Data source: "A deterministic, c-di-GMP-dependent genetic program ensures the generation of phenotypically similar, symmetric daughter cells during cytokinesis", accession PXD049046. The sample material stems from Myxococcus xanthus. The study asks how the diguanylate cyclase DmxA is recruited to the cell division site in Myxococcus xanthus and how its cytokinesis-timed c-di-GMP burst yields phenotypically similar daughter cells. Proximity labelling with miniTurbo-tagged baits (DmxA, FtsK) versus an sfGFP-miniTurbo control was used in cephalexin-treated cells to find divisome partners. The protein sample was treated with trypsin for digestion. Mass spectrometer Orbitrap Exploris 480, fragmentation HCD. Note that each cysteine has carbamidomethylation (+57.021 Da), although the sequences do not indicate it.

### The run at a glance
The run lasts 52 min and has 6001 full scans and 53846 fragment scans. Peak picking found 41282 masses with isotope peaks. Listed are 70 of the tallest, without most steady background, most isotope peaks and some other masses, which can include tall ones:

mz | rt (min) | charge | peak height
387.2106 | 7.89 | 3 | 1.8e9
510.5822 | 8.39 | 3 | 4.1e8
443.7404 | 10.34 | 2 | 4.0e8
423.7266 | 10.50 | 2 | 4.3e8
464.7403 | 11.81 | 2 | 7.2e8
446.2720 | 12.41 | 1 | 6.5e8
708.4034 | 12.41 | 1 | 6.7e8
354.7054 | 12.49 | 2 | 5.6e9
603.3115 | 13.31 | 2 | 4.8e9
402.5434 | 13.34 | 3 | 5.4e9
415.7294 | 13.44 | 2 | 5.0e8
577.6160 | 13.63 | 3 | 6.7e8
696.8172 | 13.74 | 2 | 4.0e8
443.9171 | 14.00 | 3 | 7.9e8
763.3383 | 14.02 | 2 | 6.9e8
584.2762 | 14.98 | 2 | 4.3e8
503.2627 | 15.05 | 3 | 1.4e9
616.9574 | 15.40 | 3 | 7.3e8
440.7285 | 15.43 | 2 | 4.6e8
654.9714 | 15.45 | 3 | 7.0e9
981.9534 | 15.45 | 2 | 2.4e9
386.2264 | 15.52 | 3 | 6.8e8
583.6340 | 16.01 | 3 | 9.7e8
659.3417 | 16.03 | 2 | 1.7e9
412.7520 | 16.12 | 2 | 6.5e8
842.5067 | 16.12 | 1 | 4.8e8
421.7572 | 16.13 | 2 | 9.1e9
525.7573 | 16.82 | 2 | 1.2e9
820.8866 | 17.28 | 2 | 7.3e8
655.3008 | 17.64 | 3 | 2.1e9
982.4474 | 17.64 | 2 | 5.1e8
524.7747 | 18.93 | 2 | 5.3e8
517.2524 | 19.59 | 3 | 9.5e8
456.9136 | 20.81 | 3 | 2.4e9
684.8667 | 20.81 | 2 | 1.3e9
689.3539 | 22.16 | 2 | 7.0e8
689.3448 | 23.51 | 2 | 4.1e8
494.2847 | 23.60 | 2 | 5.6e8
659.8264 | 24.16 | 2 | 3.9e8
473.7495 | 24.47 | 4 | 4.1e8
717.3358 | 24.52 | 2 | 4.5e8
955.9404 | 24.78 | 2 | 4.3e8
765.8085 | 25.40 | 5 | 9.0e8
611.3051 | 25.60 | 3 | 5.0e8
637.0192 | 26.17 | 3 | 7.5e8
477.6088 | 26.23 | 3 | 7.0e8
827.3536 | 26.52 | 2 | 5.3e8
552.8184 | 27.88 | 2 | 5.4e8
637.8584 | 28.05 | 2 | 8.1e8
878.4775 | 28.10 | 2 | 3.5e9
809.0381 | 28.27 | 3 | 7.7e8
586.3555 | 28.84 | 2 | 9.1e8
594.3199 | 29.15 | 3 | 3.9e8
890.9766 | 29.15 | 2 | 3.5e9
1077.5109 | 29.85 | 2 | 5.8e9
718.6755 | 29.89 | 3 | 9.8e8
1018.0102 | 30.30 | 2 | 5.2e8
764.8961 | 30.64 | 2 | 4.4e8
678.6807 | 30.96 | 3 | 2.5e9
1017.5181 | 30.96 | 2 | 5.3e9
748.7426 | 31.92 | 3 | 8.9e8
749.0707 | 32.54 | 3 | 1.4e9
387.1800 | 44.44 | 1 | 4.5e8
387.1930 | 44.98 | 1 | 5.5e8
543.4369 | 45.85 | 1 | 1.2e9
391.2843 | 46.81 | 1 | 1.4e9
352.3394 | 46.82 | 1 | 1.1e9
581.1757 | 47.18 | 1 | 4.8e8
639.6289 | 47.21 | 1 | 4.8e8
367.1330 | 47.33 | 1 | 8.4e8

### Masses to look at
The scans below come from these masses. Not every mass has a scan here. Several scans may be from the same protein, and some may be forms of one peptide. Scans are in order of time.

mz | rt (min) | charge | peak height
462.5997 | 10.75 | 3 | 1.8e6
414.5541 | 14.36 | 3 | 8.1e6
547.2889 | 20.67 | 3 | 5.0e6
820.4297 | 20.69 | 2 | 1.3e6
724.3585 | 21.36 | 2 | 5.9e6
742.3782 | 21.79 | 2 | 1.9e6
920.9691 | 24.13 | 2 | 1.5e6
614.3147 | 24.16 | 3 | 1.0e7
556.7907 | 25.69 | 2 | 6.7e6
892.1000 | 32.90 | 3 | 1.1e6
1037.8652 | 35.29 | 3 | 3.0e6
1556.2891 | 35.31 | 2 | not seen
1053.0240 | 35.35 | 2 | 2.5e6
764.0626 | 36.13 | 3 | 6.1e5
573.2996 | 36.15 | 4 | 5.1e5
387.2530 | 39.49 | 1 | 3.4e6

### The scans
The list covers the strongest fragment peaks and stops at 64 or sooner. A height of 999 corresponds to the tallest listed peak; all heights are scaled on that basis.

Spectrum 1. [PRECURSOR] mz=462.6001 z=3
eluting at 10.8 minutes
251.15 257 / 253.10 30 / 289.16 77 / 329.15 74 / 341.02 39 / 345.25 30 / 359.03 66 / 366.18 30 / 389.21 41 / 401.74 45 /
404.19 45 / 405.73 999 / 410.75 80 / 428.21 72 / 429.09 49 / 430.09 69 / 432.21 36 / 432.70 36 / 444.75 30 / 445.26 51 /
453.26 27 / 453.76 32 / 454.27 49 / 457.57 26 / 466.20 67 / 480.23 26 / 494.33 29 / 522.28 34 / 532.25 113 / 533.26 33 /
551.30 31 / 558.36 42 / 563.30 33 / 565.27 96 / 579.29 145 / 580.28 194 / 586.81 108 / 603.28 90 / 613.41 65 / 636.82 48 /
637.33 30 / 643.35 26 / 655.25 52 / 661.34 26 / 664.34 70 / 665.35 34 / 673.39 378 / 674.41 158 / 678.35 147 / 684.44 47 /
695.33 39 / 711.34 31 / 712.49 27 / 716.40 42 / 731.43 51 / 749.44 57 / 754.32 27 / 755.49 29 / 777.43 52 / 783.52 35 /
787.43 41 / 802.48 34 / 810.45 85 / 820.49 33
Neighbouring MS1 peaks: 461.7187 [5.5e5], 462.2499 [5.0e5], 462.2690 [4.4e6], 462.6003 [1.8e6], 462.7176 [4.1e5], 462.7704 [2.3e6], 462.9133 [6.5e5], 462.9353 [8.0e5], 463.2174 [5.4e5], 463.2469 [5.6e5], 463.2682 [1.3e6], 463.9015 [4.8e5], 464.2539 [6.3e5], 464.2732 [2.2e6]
What it could be:
1) KKGVTVVAAAGN(+0.98)GGR: 35%
What each peak is: y3 289.16, y8-NH3(2+) 329.15, y4 404.19, y10-NH3(2+) 428.21, y6 532.25, y7 603.28, b6 613.41, b8 783.52

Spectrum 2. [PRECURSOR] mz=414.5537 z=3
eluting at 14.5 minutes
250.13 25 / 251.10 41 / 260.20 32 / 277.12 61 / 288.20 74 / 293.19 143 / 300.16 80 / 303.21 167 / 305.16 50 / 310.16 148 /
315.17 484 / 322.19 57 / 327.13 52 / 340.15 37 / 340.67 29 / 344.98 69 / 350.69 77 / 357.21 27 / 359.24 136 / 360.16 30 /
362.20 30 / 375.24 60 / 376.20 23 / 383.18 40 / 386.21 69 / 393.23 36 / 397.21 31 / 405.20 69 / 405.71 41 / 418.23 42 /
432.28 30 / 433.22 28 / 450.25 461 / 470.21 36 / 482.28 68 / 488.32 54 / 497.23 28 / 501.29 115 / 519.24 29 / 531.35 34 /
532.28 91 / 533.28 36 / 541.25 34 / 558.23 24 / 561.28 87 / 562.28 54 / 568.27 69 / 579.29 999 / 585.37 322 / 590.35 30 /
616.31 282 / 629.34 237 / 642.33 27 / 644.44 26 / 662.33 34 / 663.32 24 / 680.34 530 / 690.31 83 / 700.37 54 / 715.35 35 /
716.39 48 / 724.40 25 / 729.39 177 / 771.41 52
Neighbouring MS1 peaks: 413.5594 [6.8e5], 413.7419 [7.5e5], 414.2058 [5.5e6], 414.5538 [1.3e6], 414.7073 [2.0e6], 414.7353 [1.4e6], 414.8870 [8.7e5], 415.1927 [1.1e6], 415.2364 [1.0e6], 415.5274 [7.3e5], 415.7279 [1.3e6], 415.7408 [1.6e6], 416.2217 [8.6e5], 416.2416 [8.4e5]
What it could be:
1) ELDIAAPGGDKR: 99%
What each peak is: int. DIA 300.16, y2 303.21, y6(2+) 315.17, int. PGGD 327.13, b3-H2O 340.15, y7(2+) 350.69, y8(2+) 386.21, y5 532.28, y6 629.34, y7 700.37, y8 771.41
Probable second peptide in the scan: FTEGAFR, 2+, precursor 414.21. Ions: y2 322.19, y3 393.23, y4 450.25, y5 579.29, y6 680.34

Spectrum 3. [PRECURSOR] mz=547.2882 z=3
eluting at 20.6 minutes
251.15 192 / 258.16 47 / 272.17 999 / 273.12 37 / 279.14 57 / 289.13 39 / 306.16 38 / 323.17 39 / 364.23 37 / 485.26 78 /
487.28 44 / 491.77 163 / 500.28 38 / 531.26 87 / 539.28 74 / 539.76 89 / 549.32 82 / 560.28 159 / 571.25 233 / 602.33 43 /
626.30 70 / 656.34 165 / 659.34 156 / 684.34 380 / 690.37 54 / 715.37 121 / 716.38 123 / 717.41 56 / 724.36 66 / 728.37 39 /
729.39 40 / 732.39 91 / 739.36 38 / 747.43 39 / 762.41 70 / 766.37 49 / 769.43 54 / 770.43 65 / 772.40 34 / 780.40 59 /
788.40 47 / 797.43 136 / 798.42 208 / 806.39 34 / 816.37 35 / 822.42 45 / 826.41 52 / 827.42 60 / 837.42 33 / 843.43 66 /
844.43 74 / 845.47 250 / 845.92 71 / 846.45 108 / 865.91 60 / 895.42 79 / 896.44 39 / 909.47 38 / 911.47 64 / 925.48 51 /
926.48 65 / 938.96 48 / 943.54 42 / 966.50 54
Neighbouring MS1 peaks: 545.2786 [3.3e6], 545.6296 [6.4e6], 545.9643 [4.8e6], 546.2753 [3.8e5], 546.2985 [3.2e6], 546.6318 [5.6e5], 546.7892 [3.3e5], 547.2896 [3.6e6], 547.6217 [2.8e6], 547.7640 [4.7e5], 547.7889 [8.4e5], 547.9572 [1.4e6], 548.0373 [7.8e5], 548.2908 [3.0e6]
What it could be:
1) RGDQGGILQNTLDPR: 99%
What each peak is: y2 272.17, y4 500.28, b6 571.25, a7 656.34, b7 684.34, y6 715.37, b14-H2O(2+) 724.36, a8 769.43, b8-NH3 780.40, b8 797.43, y7-NH3 826.41, y7 843.43, b9 925.48

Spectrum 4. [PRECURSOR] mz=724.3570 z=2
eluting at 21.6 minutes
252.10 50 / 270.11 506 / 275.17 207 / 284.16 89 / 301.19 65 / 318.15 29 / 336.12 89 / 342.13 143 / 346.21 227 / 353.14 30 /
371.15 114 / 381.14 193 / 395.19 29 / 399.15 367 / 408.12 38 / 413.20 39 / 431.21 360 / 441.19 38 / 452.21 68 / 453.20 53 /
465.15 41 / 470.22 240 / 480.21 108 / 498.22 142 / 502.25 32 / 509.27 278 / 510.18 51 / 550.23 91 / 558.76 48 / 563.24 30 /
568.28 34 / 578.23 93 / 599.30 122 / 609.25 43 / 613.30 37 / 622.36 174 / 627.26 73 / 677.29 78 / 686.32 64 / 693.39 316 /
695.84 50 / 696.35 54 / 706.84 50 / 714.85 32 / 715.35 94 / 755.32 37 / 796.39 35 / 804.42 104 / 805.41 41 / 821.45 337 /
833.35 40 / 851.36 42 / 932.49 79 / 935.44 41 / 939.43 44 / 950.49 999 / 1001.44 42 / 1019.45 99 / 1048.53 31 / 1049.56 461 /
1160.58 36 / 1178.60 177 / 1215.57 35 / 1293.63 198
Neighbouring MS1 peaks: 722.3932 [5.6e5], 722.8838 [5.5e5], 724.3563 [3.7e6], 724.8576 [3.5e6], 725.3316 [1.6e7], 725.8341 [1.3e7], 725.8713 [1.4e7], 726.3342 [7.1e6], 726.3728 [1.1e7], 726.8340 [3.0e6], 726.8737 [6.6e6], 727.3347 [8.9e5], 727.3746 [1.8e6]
What it could be:
1) GPDEVEQALYAGAK: 99%
What each peak is: b3-H2O 252.10, b3 270.11, y3 275.17, int. PDE 342.13, y4 346.21, a4 371.15, b4-H2O 381.14, b4 399.15, int. PDEV 441.19, a5 470.22, b5-H2O 480.21, b5 498.22, y5 509.27, b6-H2O 609.25, y6 622.36, b6 627.26, y7 693.39, y13(2+) 695.84, y13(2+) 13C 696.35, p-H2O(2+) 715.35, b7 755.32, y8-NH3 804.42, y8 821.45, y9-H2O 932.49, b9 939.43, y9 950.49, y10 1049.56, y11 1178.60, y12 1293.63

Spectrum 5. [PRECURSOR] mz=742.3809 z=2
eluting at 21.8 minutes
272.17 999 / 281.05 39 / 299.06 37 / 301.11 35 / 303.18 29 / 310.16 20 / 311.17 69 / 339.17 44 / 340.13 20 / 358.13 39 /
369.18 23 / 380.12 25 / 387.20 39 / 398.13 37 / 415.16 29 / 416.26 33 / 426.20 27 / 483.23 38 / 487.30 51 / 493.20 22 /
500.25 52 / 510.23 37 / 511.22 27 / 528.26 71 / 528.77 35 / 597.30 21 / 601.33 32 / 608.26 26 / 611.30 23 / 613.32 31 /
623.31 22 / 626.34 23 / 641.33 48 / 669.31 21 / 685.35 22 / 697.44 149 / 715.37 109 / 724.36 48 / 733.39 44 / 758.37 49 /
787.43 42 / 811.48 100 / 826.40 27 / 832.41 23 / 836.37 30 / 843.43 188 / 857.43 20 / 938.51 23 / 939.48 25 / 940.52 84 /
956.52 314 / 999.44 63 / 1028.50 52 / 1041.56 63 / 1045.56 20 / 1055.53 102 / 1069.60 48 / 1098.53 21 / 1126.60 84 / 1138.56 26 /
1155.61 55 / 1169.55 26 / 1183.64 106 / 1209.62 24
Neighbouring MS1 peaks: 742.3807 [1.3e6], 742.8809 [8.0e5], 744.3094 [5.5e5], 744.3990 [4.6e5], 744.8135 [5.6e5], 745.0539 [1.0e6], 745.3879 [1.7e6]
Against scan 3, this peptide measures about 156.10 Da lighter. Shared peaks include that scan's y2, y6 and y7. Shifted by that mass: that scan's b6 to 415.16 (b5 here), b8 to 641.33 (b7 here).
What it could be:
1) GDQGGILQNTLDPR: 99%
What each peak is: y2 272.17, b3 301.11, b4-H2O 340.13, b4 358.13, y3 387.20, b5-NH3 398.13, b5 415.16, b6-H2O 510.23, y5 601.33, b7-H2O 623.31, b7 641.33, y6 715.37, y7-NH3 826.40, y7 843.43, y8-NH3 939.48, y8 956.52, y9 1069.60, y11 1183.64

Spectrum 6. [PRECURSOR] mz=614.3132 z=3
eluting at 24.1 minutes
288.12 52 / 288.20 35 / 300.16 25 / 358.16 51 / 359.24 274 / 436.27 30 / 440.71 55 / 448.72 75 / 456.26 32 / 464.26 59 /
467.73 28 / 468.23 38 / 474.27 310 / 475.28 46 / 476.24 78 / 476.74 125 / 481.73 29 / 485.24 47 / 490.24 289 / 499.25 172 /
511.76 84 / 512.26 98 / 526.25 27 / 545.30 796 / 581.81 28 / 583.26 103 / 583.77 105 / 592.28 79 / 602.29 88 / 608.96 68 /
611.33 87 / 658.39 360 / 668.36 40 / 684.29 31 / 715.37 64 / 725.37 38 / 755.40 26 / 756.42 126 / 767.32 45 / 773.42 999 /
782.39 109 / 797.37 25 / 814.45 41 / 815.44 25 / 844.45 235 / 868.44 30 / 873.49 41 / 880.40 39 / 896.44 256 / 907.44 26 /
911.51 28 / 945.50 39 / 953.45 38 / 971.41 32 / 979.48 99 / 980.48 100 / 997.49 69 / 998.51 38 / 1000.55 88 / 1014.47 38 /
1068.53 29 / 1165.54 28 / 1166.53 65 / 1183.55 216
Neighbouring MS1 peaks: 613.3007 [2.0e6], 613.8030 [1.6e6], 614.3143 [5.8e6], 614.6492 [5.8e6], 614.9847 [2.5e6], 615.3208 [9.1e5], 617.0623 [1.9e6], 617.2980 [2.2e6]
What it could be:
1) VLNHFGGGNTADIADAIR: 99%
What each peak is: int. TAD 288.12, y2 288.20, int. ADI 300.16, y3 359.24, a4 436.27, b9(2+) 448.72, y4-H2O 456.26, b4 464.26, y4 474.27, b10-H2O(2+) 490.24, b10(2+) 499.25, int. LNHF 512.26, b11-NH3(2+) 526.25, y5 545.30, b12-NH3(2+) 583.77, b12(2+) 592.28, b5 611.33, y6 658.39, b6 668.36, b7 725.37, y7-H2O 755.40, y7 773.42, b8 782.39, y8 844.45, a9 868.44, b9 896.44, y9 945.50, b10-H2O 979.48, b10-H2O 13C 980.48, b10 997.49, b11 1068.53, b12-H2O 1165.54, b12-NH3 1166.53, b12 1183.55

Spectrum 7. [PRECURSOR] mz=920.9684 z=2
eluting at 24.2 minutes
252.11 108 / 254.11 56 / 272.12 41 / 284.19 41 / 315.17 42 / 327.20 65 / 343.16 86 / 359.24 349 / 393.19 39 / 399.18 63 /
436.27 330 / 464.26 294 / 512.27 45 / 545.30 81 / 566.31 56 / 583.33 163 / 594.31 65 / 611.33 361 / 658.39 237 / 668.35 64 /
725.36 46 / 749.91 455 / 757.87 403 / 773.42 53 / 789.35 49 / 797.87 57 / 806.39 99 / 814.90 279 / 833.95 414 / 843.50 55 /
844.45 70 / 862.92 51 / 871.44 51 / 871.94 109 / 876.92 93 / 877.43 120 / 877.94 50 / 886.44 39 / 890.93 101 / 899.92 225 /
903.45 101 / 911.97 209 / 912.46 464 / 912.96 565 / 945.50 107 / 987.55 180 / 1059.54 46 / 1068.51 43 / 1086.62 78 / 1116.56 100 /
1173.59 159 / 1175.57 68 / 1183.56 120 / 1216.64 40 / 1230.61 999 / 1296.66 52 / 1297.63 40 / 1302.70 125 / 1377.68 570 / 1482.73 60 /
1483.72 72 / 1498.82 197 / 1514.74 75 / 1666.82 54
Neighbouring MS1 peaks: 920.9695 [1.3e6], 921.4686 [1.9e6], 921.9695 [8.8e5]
The same neutral mass as scan 6, in a different charge state and at about the same time. Shared peaks include that scan's b11, b12, y3, y5, y6, y7, y8 and y9.
What it could be:
1) VLNHFGGGNTADIADAIR: 99%
What each peak is: int. NH 252.11, b3 327.20, y3 359.24, int. NHF 399.18, a4 436.27, b4 464.26, y5 545.30, a5 583.33, b5-NH3 594.31, b5 611.33, y6 658.39, b6 668.35, b7 725.36, y15(2+) 757.87, y7 773.42, y16-NH3(2+) 806.39, y16(2+) 814.90, y8 844.45, y17-NH3(2+) 862.92, y17(2+) 871.44, p-H2O(2+) 911.97, p-NH3(2+) 912.46, p-NH3(2+) 13C 912.96, y9 945.50, y10 1059.54, b11 1068.51, y11 1116.56, y12 1173.59, b12 1183.56, y13 1230.61, b13 1296.66, y14 1377.68, y15 1514.74, b17 1666.82

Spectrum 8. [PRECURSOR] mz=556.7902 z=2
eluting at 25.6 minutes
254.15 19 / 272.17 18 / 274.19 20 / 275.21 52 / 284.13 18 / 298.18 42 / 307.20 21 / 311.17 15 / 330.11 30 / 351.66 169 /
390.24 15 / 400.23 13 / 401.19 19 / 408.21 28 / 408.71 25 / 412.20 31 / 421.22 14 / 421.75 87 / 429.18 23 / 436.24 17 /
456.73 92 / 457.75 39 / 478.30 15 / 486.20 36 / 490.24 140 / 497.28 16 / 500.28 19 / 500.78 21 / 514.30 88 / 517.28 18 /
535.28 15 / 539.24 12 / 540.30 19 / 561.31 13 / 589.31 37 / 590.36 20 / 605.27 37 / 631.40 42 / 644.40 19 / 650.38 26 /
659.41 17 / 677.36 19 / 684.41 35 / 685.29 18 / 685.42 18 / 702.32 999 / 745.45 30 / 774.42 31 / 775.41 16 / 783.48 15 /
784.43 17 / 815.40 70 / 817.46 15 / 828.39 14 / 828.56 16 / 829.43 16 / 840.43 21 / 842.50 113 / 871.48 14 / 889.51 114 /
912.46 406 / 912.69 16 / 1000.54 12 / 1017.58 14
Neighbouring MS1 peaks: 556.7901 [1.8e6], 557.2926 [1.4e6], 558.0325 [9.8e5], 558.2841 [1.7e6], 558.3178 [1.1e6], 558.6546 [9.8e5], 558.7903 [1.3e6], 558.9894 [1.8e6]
What it could be:
1) SLPLPDWER: 99%
What each peak is: b3 298.18, y5(2+) 351.66, y6(2+) 408.21, y7(2+) 456.73, y3 490.24, y4 605.27, y5 702.32, y6 815.40, y7 912.46

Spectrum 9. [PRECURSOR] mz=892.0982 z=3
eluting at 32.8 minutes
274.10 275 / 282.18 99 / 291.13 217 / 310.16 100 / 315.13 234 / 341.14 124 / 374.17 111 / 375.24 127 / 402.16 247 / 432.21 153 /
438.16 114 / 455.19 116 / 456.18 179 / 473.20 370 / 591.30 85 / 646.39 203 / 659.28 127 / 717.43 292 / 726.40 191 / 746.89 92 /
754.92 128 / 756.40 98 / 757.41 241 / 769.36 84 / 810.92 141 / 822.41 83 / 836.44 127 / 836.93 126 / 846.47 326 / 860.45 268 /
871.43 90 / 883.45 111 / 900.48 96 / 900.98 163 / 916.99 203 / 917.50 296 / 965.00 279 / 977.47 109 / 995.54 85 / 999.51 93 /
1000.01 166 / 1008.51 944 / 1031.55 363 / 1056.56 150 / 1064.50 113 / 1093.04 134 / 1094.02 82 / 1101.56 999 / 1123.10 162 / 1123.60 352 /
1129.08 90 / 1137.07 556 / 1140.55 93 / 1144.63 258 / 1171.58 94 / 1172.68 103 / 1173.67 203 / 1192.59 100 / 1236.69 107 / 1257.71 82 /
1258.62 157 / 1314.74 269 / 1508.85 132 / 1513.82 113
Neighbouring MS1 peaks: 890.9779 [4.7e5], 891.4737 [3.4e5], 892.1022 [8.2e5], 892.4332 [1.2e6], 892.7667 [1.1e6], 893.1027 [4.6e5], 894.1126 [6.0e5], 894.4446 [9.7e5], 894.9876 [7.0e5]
What it could be:
1) SADQAWSEQYGHGLLNAEASLASLR: 99%
What each peak is: b3 274.10, int. ADQ 315.13, a4 374.17, y3 375.24, b4 402.16, b5-H2O 455.19, b5-NH3 456.18, b5 473.20, y6 646.39, b6 659.28, y7 717.43, y14(2+) 726.40, y15(2+) 754.92, y16(2+) 836.44, y8 846.47, y17(2+) 900.48, y9 917.50, y18(2+) 965.00, y19-H2O(2+) 999.51, y19-NH3(2+) 1000.01, y19(2+) 1008.51, y10 1031.55, y20-NH3(2+) 1093.04, y20(2+) 1101.56, y21(2+) 1137.07, y11 1144.63, y22-NH3(2+) 1192.59, y12 1257.71, y23(2+) 1258.62, y13 1314.74

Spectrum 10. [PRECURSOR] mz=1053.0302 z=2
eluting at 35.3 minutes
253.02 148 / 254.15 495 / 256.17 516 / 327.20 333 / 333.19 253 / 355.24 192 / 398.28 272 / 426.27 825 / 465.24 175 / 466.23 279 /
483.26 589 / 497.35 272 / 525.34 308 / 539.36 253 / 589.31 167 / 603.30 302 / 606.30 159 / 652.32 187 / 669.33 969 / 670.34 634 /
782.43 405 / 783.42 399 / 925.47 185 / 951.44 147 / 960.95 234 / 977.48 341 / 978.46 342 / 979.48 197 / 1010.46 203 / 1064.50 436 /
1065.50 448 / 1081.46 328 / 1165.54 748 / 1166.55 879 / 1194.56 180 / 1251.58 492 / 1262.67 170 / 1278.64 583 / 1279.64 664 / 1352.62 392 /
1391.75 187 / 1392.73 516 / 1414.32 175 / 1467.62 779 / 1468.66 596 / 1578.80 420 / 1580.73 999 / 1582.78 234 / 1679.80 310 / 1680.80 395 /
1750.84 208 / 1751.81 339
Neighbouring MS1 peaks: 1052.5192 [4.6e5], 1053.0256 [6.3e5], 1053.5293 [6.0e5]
What it could be:
1) GVVVAVLDTGIAYEDHGDFK: 98%
What each peak is: b3 256.17, b4 355.24, a5 398.28, b5 426.27, y4 466.23, a6 497.35, b6 525.34, y5 603.30, y17(2+) 925.47, y9 1081.46, y10 1194.56, y11 1251.58, y12 1352.62, y13 1467.62, y14 1580.73, y15 1679.80, y15 13C 1680.80, y16 1750.84

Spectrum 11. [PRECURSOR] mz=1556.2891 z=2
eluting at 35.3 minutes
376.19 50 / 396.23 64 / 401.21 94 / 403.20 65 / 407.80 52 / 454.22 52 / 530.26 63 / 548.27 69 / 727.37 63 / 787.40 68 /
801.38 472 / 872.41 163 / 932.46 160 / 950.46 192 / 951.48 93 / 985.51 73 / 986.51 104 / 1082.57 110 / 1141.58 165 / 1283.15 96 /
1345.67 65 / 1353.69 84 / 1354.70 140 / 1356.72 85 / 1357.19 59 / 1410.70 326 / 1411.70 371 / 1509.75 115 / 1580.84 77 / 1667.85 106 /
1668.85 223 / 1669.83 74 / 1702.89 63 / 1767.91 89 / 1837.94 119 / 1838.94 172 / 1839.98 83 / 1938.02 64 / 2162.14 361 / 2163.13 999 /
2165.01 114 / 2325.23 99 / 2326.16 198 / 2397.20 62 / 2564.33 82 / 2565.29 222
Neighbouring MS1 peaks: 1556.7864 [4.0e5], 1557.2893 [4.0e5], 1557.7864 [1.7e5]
What it could be:
1) ATVEFPAAYPGAVAVSAVGPDGVLAPYSSYGK: 90%
What each peak is: int. VEF 376.19, b4 401.21, int. PAAY 403.20, b5-H2O 530.26, b5 548.27, b8 787.40, y7 801.38, y8 872.41, b9-H2O 932.46, b9 950.46, y9 985.51, y11 1141.58, b14 1345.67, y13 1353.69, y14 1410.70, y29-H2O(2+) 1411.70, y15 1509.75, y17 1667.85, y19 1837.94, y19 13C 1838.94, y23 2162.14, y27 2564.33

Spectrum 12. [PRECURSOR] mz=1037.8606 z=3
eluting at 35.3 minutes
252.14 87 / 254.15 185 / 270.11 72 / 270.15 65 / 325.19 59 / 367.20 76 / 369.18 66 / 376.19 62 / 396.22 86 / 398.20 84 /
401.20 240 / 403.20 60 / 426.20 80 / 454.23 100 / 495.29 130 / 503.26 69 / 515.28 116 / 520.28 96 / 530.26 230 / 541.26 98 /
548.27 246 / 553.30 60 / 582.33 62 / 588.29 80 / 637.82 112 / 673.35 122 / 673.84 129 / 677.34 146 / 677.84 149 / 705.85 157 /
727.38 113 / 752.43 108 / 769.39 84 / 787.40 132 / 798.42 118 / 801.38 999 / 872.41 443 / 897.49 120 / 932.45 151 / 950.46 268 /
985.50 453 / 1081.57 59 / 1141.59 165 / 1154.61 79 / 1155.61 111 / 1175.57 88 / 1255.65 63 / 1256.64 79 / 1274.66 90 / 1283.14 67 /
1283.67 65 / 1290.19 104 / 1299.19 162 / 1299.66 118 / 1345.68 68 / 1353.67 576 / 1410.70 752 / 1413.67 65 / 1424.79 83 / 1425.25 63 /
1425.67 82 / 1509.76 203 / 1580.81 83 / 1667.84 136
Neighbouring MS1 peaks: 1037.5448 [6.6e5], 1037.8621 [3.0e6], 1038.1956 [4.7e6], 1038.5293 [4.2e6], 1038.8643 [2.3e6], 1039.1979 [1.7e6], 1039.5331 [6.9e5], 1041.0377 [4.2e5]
The same neutral mass as scan 11, at another charge and at about the same time. Recurring here: that scan's y7, y8, y9, y11, y13, y14, y15 and y17.
What it could be:
1) ATVEFPAAYPGAVAVSAVGPDGVLAPYSSYGK: 99%
What each peak is: b3-H2O 254.15, int. GPD 270.11, int. PGAV 325.19, y3 367.20, int. VGPD 369.18, int. VEF 376.19, int. PGAVA 396.22, b4 401.20, int. PAAY 403.20, y4 454.23, int. PGAVAV 495.29, a5 520.28, b5-H2O 530.26, y5 541.26, b5 548.27, int. PDGVLA 553.30, y13(2+) 677.34, y13(2+) 13C 677.84, y14(2+) 705.85, b8-H2O 769.39, b8 787.40, y7 801.38, y8 872.41, b9-H2O 932.45, b9 950.46, y9 985.50, y23(2+) 1081.57, y11 1141.59, b12 1175.57, b13 1274.66, b14 1345.68, y13 1353.67, y14 1410.70, y15 1509.76, y16 1580.81, y17 1667.84

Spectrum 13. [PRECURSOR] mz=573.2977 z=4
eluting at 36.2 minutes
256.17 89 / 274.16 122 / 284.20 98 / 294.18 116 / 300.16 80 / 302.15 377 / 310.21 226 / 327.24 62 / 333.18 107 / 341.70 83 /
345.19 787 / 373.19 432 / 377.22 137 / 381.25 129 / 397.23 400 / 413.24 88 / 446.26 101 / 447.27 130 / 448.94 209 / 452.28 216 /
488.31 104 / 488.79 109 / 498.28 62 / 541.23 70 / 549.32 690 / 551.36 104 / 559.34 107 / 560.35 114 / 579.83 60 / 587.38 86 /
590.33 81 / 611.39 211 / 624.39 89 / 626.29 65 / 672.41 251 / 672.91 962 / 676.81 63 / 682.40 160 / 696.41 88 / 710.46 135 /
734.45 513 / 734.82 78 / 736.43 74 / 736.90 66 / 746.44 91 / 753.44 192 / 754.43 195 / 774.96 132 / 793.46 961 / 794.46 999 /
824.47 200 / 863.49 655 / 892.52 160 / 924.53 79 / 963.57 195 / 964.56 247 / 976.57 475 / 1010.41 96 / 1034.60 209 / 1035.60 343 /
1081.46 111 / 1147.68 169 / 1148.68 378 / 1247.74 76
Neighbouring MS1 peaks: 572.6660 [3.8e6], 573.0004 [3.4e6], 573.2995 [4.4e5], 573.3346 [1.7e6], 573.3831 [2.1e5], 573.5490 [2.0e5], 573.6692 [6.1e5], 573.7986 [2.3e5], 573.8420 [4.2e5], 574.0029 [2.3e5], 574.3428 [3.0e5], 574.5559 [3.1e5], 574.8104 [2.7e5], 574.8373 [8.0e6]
Relative to scan 10, this peptide measures about 185.12 Da heavier. Shared peaks include that scan's y9. Moved by the same mass: scan 10's b5 to 611.39 (b7 here), b6 to 710.46 (b8 here).
What it could be:
1) GKGVVVAVLDTGIAYEDHGDFK: 90%
What each peak is: y2 294.18, y5(2+) 302.15, y9(2+) 541.23, b7 611.39, y11(2+) 626.29, y12(2+) 676.81, b8 710.46, y8 1010.41, y9 1081.46
Probable second peptide in the scan: APGFPVLAAVPHIIEGK, 3+, precursor 572.67. Ions: y3 333.18, b4 373.19, y4 446.26, y5 559.34, b7 682.40, y6 696.41, y7 793.46, b9 824.47, y8 892.52, y9 963.57, y10 1034.60, y11 1147.68

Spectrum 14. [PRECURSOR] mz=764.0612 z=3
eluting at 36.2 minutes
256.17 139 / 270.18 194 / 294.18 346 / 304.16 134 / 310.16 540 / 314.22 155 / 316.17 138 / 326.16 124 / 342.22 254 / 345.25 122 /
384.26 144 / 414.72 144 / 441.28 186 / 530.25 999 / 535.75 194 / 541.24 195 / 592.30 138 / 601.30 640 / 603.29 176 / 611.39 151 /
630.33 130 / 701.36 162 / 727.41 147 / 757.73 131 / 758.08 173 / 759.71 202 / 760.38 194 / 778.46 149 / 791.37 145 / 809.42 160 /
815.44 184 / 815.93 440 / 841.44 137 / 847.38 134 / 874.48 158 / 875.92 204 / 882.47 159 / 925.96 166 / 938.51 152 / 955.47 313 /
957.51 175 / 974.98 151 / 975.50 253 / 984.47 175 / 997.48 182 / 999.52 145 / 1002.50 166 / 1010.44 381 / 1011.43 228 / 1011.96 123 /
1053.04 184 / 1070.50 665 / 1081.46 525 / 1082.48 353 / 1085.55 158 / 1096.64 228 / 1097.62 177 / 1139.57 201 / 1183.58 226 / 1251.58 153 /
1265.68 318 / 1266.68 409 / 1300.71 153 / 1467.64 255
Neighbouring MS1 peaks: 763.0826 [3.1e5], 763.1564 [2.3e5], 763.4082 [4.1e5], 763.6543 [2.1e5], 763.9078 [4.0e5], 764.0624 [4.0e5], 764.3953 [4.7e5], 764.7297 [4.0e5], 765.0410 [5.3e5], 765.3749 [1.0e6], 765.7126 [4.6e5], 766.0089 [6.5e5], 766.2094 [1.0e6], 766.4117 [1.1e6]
Same neutral mass as scan 13, at another charge and at about the same time. Shared peaks include scan 13's b7, y2, y9 and y9(2+).
What it could be:
1) GKGVVVAVLDTGIAYEDHGDFK: 99%
What each peak is: int. GVV 256.17, int. VVA 270.18, y2 294.18, a4 314.22, b4 342.22, int. KGVV 384.26, b5 441.28, y9(2+) 541.24, y5 603.29, b7 611.39, y16(2+) 875.92, y18(2+) 974.98, y8 1010.44, y20(2+) 1053.04, y9 1081.46, b12 1096.64, y11 1251.58, y13 1467.64

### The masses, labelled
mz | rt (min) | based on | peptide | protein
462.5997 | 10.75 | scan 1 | KKGVTVVAAAGN(+0.98)GGR (only a guess) | Peptidase, S8A (Subtilisin) subfamily (Q1D789), if the peptide is right
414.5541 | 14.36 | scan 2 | ELDIAAPGGDKR | Peptidase, S8A (Subtilisin) subfamily (Q1D789)
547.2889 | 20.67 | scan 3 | RGDQGGILQNTLDPR | Peptidase, S8A (Subtilisin) subfamily (Q1D789)
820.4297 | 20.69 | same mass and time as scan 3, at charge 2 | RGDQGGILQNTLDPR | Peptidase, S8A (Subtilisin) subfamily (Q1D789)
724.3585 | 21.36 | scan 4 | GPDEVEQALYAGAK | Peptidase, S8A (Subtilisin) subfamily (Q1D789)
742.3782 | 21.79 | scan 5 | GDQGGILQNTLDPR | Peptidase, S8A (Subtilisin) subfamily (Q1D789)
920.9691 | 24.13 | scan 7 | VLNHFGGGNTADIADAIR | Peptidase, S8A (Subtilisin) subfamily (Q1D789)
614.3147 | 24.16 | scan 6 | VLNHFGGGNTADIADAIR | Peptidase, S8A (Subtilisin) subfamily (Q1D789)
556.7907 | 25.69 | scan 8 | SLPLPDWER | Peptidase, S8A (Subtilisin) subfamily (Q1D789)
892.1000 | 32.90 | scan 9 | SADQAWSEQYGHGLLNAEASLASLR | Peptidase, S8A (Subtilisin) subfamily (Q1D789)
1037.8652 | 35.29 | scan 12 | ATVEFPAAYPGAVAVSAVGPDGVLAPYSSYGK | Peptidase, S8A (Subtilisin) subfamily (Q1D789)
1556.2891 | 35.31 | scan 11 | ATVEFPAAYPGAVAVSAVGPDGVLAPYSSYGK | Peptidase, S8A (Subtilisin) subfamily (Q1D789)
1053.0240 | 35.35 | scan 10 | GVVVAVLDTGIAYEDHGDFK | Peptidase, S8A (Subtilisin) subfamily (Q1D789)
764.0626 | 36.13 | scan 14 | GKGVVVAVLDTGIAYEDHGDFK | Peptidase, S8A (Subtilisin) subfamily (Q1D789)
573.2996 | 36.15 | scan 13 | GKGVVVAVLDTGIAYEDHGDFK | Peptidase, S8A (Subtilisin) subfamily (Q1D789)
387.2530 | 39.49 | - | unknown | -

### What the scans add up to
- Scans 2, 3, 4, 5, 6, 7, 8, 9, 10, 11, 12, 13 and 14: 10 peptides of Peptidase, S8A (Subtilisin) subfamily (MXAN_3285, Q1D789). These scans cover residues 147-168, 229-246, 293-351, 385-398, 400-424 and 498-506 of its 597 residues. Scan 1 may belong here too.